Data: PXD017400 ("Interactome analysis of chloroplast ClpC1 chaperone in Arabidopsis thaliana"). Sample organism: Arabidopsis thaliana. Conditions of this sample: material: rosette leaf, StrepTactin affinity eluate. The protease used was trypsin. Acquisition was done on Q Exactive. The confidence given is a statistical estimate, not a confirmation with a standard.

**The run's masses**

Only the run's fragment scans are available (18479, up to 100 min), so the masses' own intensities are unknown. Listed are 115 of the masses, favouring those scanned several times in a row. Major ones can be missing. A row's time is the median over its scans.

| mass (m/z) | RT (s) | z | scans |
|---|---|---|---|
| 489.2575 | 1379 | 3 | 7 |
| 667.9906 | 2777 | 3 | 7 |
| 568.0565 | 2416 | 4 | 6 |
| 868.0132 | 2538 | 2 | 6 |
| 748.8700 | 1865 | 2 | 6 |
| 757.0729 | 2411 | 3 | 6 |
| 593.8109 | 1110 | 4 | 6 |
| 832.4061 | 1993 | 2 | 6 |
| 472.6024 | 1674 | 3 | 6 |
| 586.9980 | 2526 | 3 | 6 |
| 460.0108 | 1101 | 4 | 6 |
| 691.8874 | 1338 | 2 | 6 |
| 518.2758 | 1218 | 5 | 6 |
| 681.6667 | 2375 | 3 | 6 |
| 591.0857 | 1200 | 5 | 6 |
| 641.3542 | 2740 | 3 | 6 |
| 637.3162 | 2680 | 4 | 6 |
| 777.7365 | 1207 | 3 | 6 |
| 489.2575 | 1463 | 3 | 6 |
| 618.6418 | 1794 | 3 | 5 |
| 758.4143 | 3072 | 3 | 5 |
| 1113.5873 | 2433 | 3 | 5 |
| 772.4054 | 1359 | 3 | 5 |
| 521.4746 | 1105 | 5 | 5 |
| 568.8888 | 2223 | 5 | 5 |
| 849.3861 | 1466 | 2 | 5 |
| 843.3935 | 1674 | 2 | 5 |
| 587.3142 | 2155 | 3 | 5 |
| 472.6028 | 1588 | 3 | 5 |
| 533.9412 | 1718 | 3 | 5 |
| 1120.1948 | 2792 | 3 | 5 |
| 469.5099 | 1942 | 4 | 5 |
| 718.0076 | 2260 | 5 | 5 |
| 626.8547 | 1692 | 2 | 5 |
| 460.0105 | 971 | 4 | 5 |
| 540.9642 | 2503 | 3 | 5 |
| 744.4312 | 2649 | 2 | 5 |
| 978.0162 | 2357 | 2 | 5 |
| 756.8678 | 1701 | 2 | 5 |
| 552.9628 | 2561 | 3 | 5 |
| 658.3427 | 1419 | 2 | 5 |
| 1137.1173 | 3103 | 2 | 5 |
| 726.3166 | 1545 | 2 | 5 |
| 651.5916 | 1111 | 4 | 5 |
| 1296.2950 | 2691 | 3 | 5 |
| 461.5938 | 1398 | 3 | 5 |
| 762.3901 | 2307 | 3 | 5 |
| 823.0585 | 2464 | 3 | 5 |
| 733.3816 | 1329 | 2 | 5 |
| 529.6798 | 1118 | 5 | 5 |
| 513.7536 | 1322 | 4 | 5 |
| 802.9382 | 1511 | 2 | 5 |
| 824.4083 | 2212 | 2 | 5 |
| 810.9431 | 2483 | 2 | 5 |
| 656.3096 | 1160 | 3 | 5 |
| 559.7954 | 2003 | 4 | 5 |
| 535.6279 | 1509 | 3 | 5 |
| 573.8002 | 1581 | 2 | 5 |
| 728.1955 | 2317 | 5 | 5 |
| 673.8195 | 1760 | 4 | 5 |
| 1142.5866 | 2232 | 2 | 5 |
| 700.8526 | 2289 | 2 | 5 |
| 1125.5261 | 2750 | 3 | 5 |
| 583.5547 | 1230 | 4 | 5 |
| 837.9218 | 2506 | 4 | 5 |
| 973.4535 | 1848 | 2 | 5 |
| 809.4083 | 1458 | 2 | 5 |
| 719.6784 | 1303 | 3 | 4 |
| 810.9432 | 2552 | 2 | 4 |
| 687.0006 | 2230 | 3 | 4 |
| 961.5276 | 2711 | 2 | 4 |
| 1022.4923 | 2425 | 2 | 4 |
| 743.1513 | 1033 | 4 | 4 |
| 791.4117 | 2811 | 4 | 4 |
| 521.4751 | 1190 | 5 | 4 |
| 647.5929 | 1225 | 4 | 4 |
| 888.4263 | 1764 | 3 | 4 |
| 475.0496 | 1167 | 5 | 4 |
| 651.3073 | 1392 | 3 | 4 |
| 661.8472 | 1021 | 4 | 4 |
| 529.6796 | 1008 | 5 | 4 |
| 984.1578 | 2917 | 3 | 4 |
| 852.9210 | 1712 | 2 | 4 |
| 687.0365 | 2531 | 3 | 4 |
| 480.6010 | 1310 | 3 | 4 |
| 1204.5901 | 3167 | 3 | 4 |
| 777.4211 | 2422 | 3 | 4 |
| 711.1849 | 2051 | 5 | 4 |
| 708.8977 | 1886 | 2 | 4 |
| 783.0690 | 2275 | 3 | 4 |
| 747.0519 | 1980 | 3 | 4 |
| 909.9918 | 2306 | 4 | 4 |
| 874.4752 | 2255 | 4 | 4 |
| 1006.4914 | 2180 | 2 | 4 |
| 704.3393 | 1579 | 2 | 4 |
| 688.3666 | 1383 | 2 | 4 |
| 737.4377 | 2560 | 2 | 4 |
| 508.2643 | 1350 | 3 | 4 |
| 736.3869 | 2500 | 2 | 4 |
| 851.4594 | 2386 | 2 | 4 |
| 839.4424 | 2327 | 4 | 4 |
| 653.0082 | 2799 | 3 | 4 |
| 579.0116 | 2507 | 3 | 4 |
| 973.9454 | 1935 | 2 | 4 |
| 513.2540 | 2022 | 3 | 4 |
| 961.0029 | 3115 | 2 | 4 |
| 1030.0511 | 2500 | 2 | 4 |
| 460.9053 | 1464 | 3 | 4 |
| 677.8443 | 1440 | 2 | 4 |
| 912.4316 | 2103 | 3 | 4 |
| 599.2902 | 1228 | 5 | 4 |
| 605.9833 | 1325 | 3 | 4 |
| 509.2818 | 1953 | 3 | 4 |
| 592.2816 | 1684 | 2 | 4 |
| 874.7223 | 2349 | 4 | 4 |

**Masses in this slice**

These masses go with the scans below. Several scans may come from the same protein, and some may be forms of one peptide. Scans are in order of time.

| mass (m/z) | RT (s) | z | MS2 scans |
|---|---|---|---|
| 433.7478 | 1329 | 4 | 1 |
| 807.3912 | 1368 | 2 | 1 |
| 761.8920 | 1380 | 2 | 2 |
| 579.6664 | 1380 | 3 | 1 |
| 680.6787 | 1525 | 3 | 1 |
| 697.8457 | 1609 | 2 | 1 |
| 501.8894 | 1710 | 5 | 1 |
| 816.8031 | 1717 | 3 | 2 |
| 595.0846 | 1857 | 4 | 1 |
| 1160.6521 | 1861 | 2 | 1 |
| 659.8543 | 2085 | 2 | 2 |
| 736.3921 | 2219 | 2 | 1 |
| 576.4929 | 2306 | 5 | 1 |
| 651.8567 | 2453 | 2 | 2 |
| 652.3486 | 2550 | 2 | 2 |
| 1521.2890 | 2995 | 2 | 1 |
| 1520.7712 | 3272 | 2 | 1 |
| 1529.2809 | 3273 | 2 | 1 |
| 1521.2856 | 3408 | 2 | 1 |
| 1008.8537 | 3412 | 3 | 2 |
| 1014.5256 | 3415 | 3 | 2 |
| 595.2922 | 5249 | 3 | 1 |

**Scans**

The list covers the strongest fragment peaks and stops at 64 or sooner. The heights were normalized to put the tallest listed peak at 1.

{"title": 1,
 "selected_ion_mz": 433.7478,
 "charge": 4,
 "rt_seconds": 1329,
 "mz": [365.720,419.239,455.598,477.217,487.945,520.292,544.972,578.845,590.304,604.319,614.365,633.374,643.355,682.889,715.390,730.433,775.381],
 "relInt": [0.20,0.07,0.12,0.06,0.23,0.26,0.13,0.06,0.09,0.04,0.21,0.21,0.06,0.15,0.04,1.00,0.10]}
Fragment matches: 419.239 y3; 520.292 y4; 633.374 y5; 730.433 y6; 365.720 y6^2+; 578.845 y10^2+; 614.365 y11^2+; 682.889 y12^2+; 455.598 y12^3+; 487.945 y13^3+; 544.972 y15^3+; 604.319 int(PHALGQ)
Hits: {"VGNPHALGQKPLTFPR": 0.99}
Source protein: Glutamate--glyoxylate aminotransferase 1 (GGAT1, Q9LR30) (or a close relative)

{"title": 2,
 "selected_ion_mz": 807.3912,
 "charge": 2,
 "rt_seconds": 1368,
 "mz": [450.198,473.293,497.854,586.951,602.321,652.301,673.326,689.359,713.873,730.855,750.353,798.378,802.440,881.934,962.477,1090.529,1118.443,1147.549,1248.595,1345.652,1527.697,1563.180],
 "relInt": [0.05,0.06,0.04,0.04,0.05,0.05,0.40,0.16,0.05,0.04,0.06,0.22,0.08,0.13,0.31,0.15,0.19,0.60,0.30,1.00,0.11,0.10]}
Fragment matches: 602.321 y5; 689.359 y6; 802.440 y7; 962.477 y8; 1090.529 y9; 1147.549 y10; 1248.595 y11; 1345.652 y12; 673.326 y12^2+; 652.301 b7; 750.353 y14-NH3^2+; 450.198 b5-NH3; 798.378 prec-H2O^2+
Hits: {"PGNPTGQC[+57.0215]LSEANIR": 0.99}
Source protein: Glutamate--glyoxylate aminotransferase 1 (GGAT1, Q9LR30) (or a close relative)

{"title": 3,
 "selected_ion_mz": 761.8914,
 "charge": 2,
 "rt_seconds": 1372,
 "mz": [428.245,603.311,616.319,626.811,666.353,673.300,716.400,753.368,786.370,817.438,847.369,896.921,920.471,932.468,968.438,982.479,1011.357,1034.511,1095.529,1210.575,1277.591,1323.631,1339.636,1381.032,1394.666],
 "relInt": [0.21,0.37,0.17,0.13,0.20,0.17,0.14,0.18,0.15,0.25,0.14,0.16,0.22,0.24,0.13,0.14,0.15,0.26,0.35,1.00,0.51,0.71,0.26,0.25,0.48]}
Fragment matches: 603.311 y5; 716.400 y6; 817.438 y7; 932.468 y8; 1095.529 y9; 1210.575 y10; 1323.631 y11; 1394.666 y12; 428.245 b4; 920.471 b8; 1034.511 b9; 1277.591 b11; 753.368 prec-NH3^2+
Hits: {"KALDYDTLNENVK": 0.99}
Source protein: Glutamate--glyoxylate aminotransferase 1 (GGAT1, Q9LR30)

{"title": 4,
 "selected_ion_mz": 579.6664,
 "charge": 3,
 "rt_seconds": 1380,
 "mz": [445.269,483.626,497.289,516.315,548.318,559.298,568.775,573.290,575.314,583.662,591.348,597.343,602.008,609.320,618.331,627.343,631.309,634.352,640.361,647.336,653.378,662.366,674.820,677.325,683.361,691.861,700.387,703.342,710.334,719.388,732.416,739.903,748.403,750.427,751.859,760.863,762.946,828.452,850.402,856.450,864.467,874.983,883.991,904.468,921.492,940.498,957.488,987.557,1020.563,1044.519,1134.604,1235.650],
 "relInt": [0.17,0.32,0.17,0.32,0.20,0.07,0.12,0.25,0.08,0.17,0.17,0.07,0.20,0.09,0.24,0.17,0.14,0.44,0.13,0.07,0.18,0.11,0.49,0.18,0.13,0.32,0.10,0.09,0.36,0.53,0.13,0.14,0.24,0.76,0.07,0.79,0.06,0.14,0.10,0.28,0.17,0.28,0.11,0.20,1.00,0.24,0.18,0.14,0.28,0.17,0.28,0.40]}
Fragment matches: 445.269 y4; 516.315 y5; 653.378 y6; 750.427 y7; 864.467 y8; 921.492 y9; 1020.563 y10; 1134.604 y11; 1235.650 y12; 618.331 y12^2+; 691.861 y13^2+; 748.403 y14^2+; 987.557 b9; 904.468 y9-NH3; 559.298 y11-NH3^2+; 609.320 y12-H2O^2+; 683.361 y13-NH3^2+; 739.903 y14-NH3^2+
Hits: {"KIIFTNVGNPHALGQK": 0.99}
Source protein: Glutamate--glyoxylate aminotransferase 1 (GGAT1, Q9LR30) (or a close relative)

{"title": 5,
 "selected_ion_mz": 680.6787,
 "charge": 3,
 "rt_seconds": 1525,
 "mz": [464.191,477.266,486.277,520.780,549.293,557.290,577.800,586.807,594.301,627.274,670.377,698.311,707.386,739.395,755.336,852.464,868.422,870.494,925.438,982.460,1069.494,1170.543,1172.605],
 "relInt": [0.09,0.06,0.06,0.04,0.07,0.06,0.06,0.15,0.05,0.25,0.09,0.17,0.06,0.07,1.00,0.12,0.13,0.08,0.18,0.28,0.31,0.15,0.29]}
Fragment matches: 627.274 y5; 698.311 y6; 755.336 y7; 868.422 y8; 925.438 y9; 982.460 y10; 1069.494 y11; 1170.543 y12; 557.290 b4; 670.377 b5; 870.494 b7; 486.277 b8^2+; 1172.605 b11; 586.807 b11^2+; 707.386 b14^2+; 739.395 b6-H2O; 852.464 b7-H2O; 477.266 b8-H2O^2+; 520.780 b9-H2O^2+; 549.293 b10-H2O^2+; 577.800 b11-H2O^2+
Hits: {"[+57.0215]-AKHYLSLTSGGLGAYSDSR": 0.55, "AK[+57.0215]HYLSLTSGGLGAYSDSR": 0.15, "AKH[+57.0215]YLSLTSGGLGAYSDSR": 0.05, "other": 0.25}
The fragments leave the site open.
Source protein: Glutamate--glyoxylate aminotransferase 1 (GGAT1, Q9LR30) (or a close relative), if the peptide is right

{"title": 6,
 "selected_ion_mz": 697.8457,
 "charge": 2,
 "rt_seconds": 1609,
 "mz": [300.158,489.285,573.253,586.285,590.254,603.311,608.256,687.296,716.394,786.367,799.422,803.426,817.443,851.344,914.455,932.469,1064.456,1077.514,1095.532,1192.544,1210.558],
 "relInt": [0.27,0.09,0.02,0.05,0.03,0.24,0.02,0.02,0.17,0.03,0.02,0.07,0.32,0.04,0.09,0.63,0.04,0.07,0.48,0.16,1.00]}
Against scan 3, this peptide measures about 128.09 Da lighter. The peaks in common include that scan's y5, y6, y7, y8, y9 and y10. Moved by the same mass: scan 3's b4 to 300.158 (b3 here).
Fragment matches: 603.311 y5; 716.394 y6; 817.443 y7; 932.469 y8; 1095.532 y9; 1210.558 y10; 300.158 b3; 586.285 y5-NH3; 914.455 y8-H2O; 1077.514 y9-H2O; 1192.544 y10-H2O
Hits: {"ALDYDTLNENVK": 0.85, "ALDYESLNENVK": 0.15}
More than one peptide fits the precursor and some of the fragments.
Source protein: Glutamate--glyoxylate aminotransferase 1 (GGAT1, Q9LR30)

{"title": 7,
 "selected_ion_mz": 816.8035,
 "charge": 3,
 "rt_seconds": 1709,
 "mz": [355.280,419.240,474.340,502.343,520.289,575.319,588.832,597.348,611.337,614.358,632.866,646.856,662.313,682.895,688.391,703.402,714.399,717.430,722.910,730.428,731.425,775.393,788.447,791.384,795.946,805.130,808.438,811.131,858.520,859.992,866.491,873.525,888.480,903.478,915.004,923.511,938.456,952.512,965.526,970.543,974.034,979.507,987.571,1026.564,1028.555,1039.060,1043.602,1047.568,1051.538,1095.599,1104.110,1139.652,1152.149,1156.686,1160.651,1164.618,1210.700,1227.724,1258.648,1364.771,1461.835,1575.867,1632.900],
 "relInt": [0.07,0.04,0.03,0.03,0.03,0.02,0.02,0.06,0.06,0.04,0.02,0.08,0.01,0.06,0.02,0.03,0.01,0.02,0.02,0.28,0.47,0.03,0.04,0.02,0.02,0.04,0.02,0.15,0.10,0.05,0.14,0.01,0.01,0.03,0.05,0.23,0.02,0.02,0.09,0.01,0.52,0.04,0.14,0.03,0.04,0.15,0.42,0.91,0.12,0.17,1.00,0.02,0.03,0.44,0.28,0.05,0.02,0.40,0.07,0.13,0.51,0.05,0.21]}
Relative to scan 4, this peptide measures about 711.41 Da heavier. Recurring here: that scan's b9. Shifted by that mass: scan 4's y4 to 1156.686 (y10 here), y5 to 1227.724 (y11 here), y6 to 1364.771 (y12 here), y7 to 1461.835 (y13 here), y8 to 1575.867 (y14 here).
Fragment matches: 419.240 y3; 520.289 y4; 730.428 y6; 858.520 y7; 1043.602 y9; 1156.686 y10; 1227.724 y11; 614.358 y11^2+; 1364.771 y12; 682.895 y12^2+; 1461.835 y13; 731.425 y13^2+; 1575.867 y14; 788.447 y14^2+; 1632.900 y15; 866.491 y16^2+; 923.511 y17^2+; 974.034 y18^2+; 1047.568 y19^2+; 1104.110 y20^2+; 1160.651 y21^2+; 502.343 b4; 717.430 b6; 873.525 b8; 987.571 b9; 611.337 b11^2+; 646.856 b12^2+; 703.402 b13^2+; 795.946 b15^2+; 859.992 b16^2+; 1026.564 y9-NH3; 1139.652 y10-NH3; 1210.700 y11-NH3; 808.438 y15-NH3^2+; 915.004 y17-NH3^2+; 965.526 y18-NH3^2+; 1039.060 y19-NH3^2+; 1095.599 y20-NH3^2+; 1152.149 y21-NH3^2+; 970.543 b9-NH3; 722.910 b14-H2O^2+; 811.131 prec-NH3^3+
Hits: {"KIIFTNVGNPHALGQKPLTFPR": 0.99}
Source protein: Glutamate--glyoxylate aminotransferase 1 (GGAT1, Q9LR30) (or a close relative)

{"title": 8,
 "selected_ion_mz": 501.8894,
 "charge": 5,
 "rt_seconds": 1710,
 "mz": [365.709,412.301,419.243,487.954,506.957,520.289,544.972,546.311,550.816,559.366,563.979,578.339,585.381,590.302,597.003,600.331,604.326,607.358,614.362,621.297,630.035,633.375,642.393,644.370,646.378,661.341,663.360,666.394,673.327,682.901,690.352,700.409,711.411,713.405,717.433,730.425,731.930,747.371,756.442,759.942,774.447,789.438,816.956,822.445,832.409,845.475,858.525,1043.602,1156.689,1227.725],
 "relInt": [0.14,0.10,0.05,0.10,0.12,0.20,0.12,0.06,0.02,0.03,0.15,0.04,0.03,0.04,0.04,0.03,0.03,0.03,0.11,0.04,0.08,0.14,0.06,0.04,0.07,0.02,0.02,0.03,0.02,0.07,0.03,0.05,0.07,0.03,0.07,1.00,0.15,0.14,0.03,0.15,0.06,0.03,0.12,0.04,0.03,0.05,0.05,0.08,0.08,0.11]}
Fragment matches: 419.243 y3; 520.289 y4; 633.375 y5; 730.425 y6; 858.525 y7; 1043.602 y9; 1156.689 y10; 1227.725 y11; 614.362 y11^2+; 711.411 y12^2+; 759.942 y13^2+; 506.957 y13^3+; 816.956 y14^2+; 544.972 y14^3+; 845.475 y15^2+; 563.979 y15^3+; 597.003 y16^3+; 717.433 b6; 713.405 y6-NH3; 585.381 b5-H2O; 700.409 b6-NH3; 661.341 int(PH[+57.0215]ALGQ)
Hits: {"KIIFTNVGNPH[+57.0215]ALGQKPLTFPR": 0.30, "[+57.0215]-KIIFTNVGNPHALGQKPLTFPR": 0.25, "K[+57.0215]IIFTNVGNPHALGQKPLTFPR": 0.15, "other": 0.30}
The fragments leave the site open.
Source protein: Glutamate--glyoxylate aminotransferase 1 (GGAT1, Q9LR30) (or a close relative), if the peptide is right

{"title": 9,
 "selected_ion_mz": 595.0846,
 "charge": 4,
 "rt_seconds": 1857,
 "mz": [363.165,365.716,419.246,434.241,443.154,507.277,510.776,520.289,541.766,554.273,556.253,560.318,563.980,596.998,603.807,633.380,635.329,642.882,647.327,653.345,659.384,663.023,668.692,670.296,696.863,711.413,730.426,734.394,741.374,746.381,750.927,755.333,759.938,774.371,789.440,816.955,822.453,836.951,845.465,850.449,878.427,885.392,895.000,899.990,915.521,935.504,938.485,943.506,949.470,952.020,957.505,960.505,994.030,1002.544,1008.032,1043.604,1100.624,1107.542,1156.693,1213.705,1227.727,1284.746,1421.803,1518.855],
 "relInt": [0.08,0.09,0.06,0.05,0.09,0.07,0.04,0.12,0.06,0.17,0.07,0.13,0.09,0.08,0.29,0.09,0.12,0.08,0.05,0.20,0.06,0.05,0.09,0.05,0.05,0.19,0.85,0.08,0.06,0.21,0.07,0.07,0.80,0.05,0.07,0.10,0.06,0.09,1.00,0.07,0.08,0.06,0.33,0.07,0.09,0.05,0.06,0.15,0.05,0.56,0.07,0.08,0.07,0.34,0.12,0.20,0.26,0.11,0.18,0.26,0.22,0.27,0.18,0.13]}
Against scan 7, the neutral mass is about 71.08 Da lighter. Recurring here: scan 7's y3, y4 and y6.
Fragment matches: 419.246 y3; 520.289 y4; 633.380 y5; 730.426 y6; 365.716 y6^2+; 1043.604 y8; 1100.624 y9; 1213.705 y10; 1284.746 y11; 642.882 y11^2+; 1421.803 y12; 711.413 y12^2+; 1518.855 y13; 759.938 y13^2+; 816.955 y14^2+; 845.465 y15^2+; 563.980 y15^3+; 895.000 y16^2+; 596.998 y16^3+; 952.020 y17^2+; 1002.544 y18^2+; 668.692 y18^3+; 750.927 y13-H2O^2+; 836.951 y15-NH3^2+; 943.506 y17-NH3^2+; 994.030 y18-NH3^2+; 363.165 int(FTN)
Hits: {"IIFTNVGNPHALGQK[+57.0215]PLTFPR": 0.70, "other": 0.30}
Source protein: Glutamate--glyoxylate aminotransferase 1 (GGAT1, Q9LR30) (or a close relative), if the peptide is right

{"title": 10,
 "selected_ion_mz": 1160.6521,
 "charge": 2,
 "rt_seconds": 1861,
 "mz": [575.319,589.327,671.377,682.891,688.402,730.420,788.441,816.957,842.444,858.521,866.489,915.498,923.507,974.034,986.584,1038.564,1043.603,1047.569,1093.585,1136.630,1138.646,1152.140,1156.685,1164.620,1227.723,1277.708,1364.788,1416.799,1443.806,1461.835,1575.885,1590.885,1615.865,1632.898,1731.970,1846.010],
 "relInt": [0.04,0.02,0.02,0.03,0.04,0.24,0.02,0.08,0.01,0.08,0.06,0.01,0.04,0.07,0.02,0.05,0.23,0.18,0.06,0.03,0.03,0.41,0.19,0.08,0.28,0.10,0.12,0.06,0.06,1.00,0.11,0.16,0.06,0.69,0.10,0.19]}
Against scan 7, this peptide measures about 128.10 Da lighter. Recurring here: scan 7's y13, y14, y14^2+, y15, y16^2+, y17^2+, y18^2+ and y19^2+. Shifted by that mass: that scan's b6 to 589.327 (b5 here).
Fragment matches: 730.420 y6; 858.521 y7; 986.584 y8; 1043.603 y9; 1156.685 y10; 1227.723 y11; 1364.788 y12; 682.891 y12^2+; 1461.835 y13; 1575.885 y14; 788.441 y14^2+; 1632.898 y15; 816.957 y15^2+; 1731.970 y16; 866.489 y16^2+; 1846.010 y17; 923.507 y17^2+; 974.034 y18^2+; 1047.569 y19^2+; 589.327 b5; 688.402 b6; 1093.585 b10; 1164.620 b11; 1277.708 b12; 1590.885 b15; 1443.806 y13-H2O; 1615.865 y15-NH3; 1038.564 y19-H2O^2+; 671.377 b6-NH3; 842.444 b8-NH3; 1136.630 a11; 1152.140 prec-NH3^2+
Hits: {"IIFTNVGNPHALGQKPLTFPR": 0.99}
Source protein: Glutamate--glyoxylate aminotransferase 1 (GGAT1, Q9LR30) (or a close relative)

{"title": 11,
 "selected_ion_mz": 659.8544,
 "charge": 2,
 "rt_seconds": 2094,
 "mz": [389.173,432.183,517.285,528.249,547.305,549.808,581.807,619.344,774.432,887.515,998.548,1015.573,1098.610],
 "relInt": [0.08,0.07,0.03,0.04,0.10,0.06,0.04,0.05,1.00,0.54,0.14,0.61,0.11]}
Fragment matches: 547.305 y4; 774.432 y6; 887.515 y7; 1015.573 y8; 581.807 y9^2+; 998.548 y8-NH3; 1098.610 y9-CH4SO; 549.808 y9-CH4SO^2+; 528.249 b5-NH3
Hits: {"GVM[+15.9949]QILNC[+57.0215]VIR": 0.99}
Source protein: Glutamate--glyoxylate aminotransferase 1 (GGAT1, Q9LR30) (or a close relative)

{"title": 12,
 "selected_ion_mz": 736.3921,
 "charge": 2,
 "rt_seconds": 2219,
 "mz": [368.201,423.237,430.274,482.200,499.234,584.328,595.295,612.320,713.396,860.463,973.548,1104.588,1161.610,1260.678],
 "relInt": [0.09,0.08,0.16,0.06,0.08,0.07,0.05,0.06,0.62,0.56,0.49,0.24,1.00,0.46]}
Fragment matches: 430.274 y4; 713.396 y7; 860.463 y8; 973.548 y9; 1104.588 y10; 1161.610 y11; 1260.678 y12; 499.234 b5; 612.320 b6; 595.295 b6-NH3
Hits: {"PNVGMLFPADAIAR": 0.50, "PNVGMIFPADAIAR": 0.50}
The sequence fits with Ile and with Leu.
Source protein: Glutamate--glyoxylate aminotransferase 1 (GGAT1, Q9LR30) (or a close relative)

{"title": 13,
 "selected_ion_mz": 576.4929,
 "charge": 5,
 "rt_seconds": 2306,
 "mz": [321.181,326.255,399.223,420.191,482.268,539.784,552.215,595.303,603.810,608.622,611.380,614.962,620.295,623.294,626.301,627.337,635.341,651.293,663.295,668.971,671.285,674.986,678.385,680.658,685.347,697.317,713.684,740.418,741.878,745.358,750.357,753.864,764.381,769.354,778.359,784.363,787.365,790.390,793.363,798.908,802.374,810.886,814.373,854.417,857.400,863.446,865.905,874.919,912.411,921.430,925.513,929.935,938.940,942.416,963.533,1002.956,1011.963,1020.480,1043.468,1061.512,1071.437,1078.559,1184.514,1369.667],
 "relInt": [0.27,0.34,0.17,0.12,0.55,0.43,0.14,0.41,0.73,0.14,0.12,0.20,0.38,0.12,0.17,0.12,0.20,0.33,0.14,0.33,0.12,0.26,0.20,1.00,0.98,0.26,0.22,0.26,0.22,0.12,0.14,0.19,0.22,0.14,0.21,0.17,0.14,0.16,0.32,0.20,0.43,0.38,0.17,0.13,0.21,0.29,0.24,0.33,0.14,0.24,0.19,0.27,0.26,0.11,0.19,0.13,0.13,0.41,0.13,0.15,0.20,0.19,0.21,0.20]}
Fragment matches: none
Hits: unknown

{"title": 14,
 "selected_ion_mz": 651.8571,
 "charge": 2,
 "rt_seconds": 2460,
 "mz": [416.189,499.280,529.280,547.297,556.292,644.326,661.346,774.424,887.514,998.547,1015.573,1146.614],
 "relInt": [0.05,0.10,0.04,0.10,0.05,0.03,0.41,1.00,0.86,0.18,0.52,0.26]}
Relative to scan 11, this peptide measures about 15.99 Da lighter. Recurring here: scan 11's y4, y6, y7 and y8.
Fragment matches: 547.297 y4; 661.346 y5; 774.424 y6; 887.514 y7; 1015.573 y8; 1146.614 y9; 529.280 b5; 644.326 y5-NH3; 998.547 y8-NH3
Hits: {"GVMQILNC[+57.0215]VIR": 0.99}
Source protein: Glutamate--glyoxylate aminotransferase 1 (GGAT1, Q9LR30) (or a close relative)

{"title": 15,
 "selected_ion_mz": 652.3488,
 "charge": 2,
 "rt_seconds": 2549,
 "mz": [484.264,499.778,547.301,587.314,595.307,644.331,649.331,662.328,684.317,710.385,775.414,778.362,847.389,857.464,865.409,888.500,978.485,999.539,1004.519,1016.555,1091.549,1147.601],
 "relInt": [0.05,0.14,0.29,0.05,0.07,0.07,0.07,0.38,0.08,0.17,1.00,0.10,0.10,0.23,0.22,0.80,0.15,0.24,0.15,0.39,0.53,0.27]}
Against scan 14, the neutral mass is about 0.98 Da heavier. Recurring here: that scan's y4. Moved by the same mass: scan 14's y5 to 662.328, y6 to 775.414, y7 to 888.500, y8 to 1016.555, y9 to 1147.601.
Fragment matches: 547.301 y4; 662.328 y5; 775.414 y6; 888.500 y7; 1016.555 y8; 1147.601 y9; 999.539 y8-NH3
Hits: {"GVMQILN[+0.9840]C[+57.0215]VIR": 0.99}
Source protein: Glutamate--glyoxylate aminotransferase 1 (GGAT1, Q9LR30) (or a close relative)

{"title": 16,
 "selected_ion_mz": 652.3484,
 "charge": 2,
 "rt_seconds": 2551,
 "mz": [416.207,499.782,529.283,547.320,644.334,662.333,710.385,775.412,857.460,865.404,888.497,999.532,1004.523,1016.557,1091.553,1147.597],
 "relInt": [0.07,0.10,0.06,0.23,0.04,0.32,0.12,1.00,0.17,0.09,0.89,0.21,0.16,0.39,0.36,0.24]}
Same precursor as scan 15 and at about the same time. The peaks in common include scan 15's y5, y6, y7, y8 and y9.
Fragment matches: 662.333 y5; 775.412 y6; 888.497 y7; 1016.557 y8; 1147.597 y9; 529.283 b5; 999.532 y8-NH3
Hits: {"GVMQILN[+0.9840]C[+57.0215]VIR": 0.90}
Source protein: Glutamate--glyoxylate aminotransferase 1 (GGAT1, Q9LR30) (or a close relative)

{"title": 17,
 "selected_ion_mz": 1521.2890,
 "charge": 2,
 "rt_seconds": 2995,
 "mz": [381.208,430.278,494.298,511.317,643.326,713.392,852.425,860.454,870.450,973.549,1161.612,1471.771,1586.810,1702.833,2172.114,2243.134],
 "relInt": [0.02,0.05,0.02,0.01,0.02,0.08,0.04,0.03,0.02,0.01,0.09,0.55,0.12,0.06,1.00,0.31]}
Fragment matches: 430.278 y4; 713.392 y7; 860.454 y8; 973.549 y9; 1161.612 y11; 1471.771 y14; 1586.810 y15; 2172.114 y20; 2243.134 y21; 511.317 b5; 870.450 b8; 381.208 b4-NH3; 494.298 b5-NH3; 852.425 b8-H2O
Hits: {"QVVALC[+57.0215]QAPFLLDDPNVGMLFPADAIAR": 0.90}
Source protein: Glutamate--glyoxylate aminotransferase 1 (GGAT1, Q9LR30)

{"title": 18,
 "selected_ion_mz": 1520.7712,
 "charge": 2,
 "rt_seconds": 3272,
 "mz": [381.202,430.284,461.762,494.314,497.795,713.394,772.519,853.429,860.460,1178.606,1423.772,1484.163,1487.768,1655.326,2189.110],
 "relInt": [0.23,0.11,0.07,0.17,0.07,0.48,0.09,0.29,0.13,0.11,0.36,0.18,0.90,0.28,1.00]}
Against scan 17, the neutral mass is about 1.04 Da lighter. Recurring here: scan 17's y4, y7 and y8.
Fragment matches: 430.284 y4; 713.394 y7; 860.460 y8; 1487.768 y14; 853.429 b8; 1423.772 y14-CH4SO
Hits: {"[-17.0265]-QVVALC[+57.0215]QAPFLLDDPNVGM[+15.9949]LFPADAIAR": 0.60, "other": 0.40}
Source protein: Glutamate--glyoxylate aminotransferase 1 (GGAT1, Q9LR30), if the peptide is right

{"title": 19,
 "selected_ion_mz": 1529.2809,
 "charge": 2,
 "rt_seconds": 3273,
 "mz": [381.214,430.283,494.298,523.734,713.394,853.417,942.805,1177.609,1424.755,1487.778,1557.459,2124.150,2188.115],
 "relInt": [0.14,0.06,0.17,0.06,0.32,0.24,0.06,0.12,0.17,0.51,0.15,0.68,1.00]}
Compared with scan 17, this peptide measures about 15.98 Da heavier. The peaks in common include scan 17's y4 and y7. Shifted by that mass: scan 17's y11 to 1177.609, y14 to 1487.778, y20 to 2188.115.
Fragment matches: 430.283 y4; 713.394 y7; 1177.609 y11; 1487.778 y14; 2188.115 y20; 381.214 b4-NH3; 494.298 b5-NH3; 853.417 b8-NH3
Hits: {"QVVALC[+57.0215]QAPFLLDDPNVGM[+15.9949]LFPADAIAR": 0.60, "other": 0.40}
Source protein: Glutamate--glyoxylate aminotransferase 1 (GGAT1, Q9LR30), if the peptide is right

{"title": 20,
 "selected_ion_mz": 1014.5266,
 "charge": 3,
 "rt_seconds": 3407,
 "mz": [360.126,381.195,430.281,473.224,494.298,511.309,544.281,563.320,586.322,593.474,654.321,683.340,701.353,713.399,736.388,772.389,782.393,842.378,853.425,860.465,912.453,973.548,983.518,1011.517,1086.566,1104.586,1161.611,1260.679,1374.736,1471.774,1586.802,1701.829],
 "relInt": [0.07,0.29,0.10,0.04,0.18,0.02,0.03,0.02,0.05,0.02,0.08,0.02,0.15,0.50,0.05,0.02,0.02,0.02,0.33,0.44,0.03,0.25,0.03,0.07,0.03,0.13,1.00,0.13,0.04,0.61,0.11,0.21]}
Same neutral mass as scan 17, at another charge, but 7 min later. Shared peaks include that scan's y4, y7, y8, y9, y11, y14 and y15.
Fragment matches: 430.281 y4; 713.399 y7; 860.465 y8; 973.548 y9; 1104.586 y10; 1161.611 y11; 1260.679 y12; 1471.774 y14; 736.388 y14^2+; 1586.802 y15; 1701.829 y16; 1086.566 y20^2+; 544.281 y10-NH3^2+; 494.298 b5-NH3; 782.393 b7-NH3; 853.425 b8-NH3; 586.322 int(PFLLD); 701.353 int(PFLLDD)
Hits: {"QVVALC[+57.0215]QAPFLLDDPNVGMLFPADAIAR": 0.90}
Source protein: Glutamate--glyoxylate aminotransferase 1 (GGAT1, Q9LR30)

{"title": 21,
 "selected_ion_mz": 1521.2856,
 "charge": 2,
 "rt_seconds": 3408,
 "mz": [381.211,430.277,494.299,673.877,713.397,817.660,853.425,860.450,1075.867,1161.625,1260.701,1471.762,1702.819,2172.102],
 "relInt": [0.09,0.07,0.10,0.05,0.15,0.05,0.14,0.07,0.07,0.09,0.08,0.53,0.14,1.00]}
The same neutral mass as scan 20, at another charge and at about the same time. Shared peaks include that scan's y4, y7, y8, y11, y12 and y14.
Fragment matches: 430.277 y4; 713.397 y7; 860.450 y8; 1161.625 y11; 1260.701 y12; 1471.762 y14; 2172.102 y20; 381.211 b4-NH3; 494.299 b5-NH3; 853.425 b8-NH3
Hits: {"QVVALC[+57.0215]QAPFLLDDPNVGMLFPADAIAR": 0.90}
Source protein: Glutamate--glyoxylate aminotransferase 1 (GGAT1, Q9LR30)

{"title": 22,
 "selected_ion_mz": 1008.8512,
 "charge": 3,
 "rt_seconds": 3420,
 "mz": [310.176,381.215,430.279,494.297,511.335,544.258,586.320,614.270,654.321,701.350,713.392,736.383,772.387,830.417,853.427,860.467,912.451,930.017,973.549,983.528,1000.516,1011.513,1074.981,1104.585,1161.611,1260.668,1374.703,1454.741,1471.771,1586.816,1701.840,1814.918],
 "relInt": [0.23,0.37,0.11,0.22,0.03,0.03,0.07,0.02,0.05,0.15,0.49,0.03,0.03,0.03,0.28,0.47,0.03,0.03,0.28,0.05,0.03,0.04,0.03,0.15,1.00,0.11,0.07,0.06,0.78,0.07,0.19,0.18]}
Relative to scan 21, the neutral mass is about 17.02 Da lighter. Shared peaks include that scan's y4, y7, y8, y11 and y14.
Fragment matches: 430.279 y4; 713.392 y7; 860.467 y8; 973.549 y9; 1104.585 y10; 1161.611 y11; 1260.668 y12; 1374.703 y13; 1471.771 y14; 736.383 y14^2+; 1586.816 y15; 1701.840 y16; 1814.918 y17; 310.176 b3; 381.215 b4; 494.297 b5; 654.321 b6; 853.427 b8; 1454.741 y14-NH3; 586.320 int(PFLLD); 701.350 int(PFLLDD)
Hits: {"[-17.0265]-QVVALC[+57.0215]QAPFLLDDPNVGMLFPADAIAR": 0.99}
Source protein: Glutamate--glyoxylate aminotransferase 1 (GGAT1, Q9LR30)

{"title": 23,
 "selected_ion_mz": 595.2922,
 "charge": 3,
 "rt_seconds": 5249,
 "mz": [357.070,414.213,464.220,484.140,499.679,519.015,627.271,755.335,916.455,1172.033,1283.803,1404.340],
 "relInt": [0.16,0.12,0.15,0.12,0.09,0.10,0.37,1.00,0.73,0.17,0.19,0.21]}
Fragment matches: 627.271 y5; 755.335 y7; 414.213 b3; 916.455 b9
Hits: {"HYLSLTSGGLGAYSDSR": 0.90}
Source protein: Glutamate--glyoxylate aminotransferase 1 (GGAT1, Q9LR30) (or a close relative)

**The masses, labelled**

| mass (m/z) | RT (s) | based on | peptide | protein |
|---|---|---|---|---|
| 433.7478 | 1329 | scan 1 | VGNPHALGQKPLTFPR | GGAT1 (or a close relative) |
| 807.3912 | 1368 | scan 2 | PGNPTGQC[+57.0215]LSEANIR | GGAT1 (or a close relative) |
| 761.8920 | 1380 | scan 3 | KALDYDTLNENVK | GGAT1 |
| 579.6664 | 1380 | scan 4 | KIIFTNVGNPHALGQK | GGAT1 (or a close relative) |
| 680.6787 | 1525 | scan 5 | [+57.0215]-AKHYLSLTSGGLGAYSDSR (uncertain) | GGAT1 (or a close relative), if the peptide is right |
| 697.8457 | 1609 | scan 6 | ALDYDTLNENVK | GGAT1 |
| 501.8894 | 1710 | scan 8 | KIIFTNVGNPH[+57.0215]ALGQKPLTFPR (only a guess) | GGAT1 (or a close relative), if the peptide is right |
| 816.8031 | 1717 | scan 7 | KIIFTNVGNPHALGQKPLTFPR | GGAT1 (or a close relative) |
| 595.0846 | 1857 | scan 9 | IIFTNVGNPHALGQK[+57.0215]PLTFPR (uncertain) | GGAT1 (or a close relative), if the peptide is right |
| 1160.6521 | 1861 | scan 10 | IIFTNVGNPHALGQKPLTFPR | GGAT1 (or a close relative) |
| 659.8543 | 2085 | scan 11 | GVM[+15.9949]QILNC[+57.0215]VIR | GGAT1 (or a close relative) |
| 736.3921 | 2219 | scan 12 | PNVGMLFPADAIAR (I or L uncertain) | GGAT1 (or a close relative) |
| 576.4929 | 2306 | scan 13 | not assigned | - |
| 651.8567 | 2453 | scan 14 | GVMQILNC[+57.0215]VIR | GGAT1 (or a close relative) |
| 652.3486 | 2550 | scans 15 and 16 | GVMQILN[+0.9840]C[+57.0215]VIR | GGAT1 (or a close relative) |
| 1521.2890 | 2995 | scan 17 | QVVALC[+57.0215]QAPFLLDDPNVGMLFPADAIAR | GGAT1 |
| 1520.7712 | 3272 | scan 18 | [-17.0265]-QVVALC[+57.0215]QAPFLLDDPNVGM[+15.9949]LFPADAIAR (uncertain) | GGAT1, if the peptide is right |
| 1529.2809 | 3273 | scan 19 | QVVALC[+57.0215]QAPFLLDDPNVGM[+15.9949]LFPADAIAR (uncertain) | GGAT1, if the peptide is right |
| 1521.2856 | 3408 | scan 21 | QVVALC[+57.0215]QAPFLLDDPNVGMLFPADAIAR | GGAT1 |
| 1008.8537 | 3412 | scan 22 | [-17.0265]-QVVALC[+57.0215]QAPFLLDDPNVGMLFPADAIAR | GGAT1 |
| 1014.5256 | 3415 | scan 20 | QVVALC[+57.0215]QAPFLLDDPNVGMLFPADAIAR | GGAT1 |
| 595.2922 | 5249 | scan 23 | HYLSLTSGGLGAYSDSR | GGAT1 (or a close relative) |

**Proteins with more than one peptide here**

- Scans 1, 2, 3, 4, 6, 7, 10, 11, 12, 14, 15, 16, 17, 20, 21, 22 and 23: 11 peptides of Glutamate--glyoxylate aminotransferase 1 (GGAT1, Q9LR30). These scans cover residues 4-16, 39-88, 91-107, 142-152 and 219-233 of its 481 residues. 8 of the peptides could also come from a close relative. Scans 5, 8, 9, 18 and 19 may belong here too.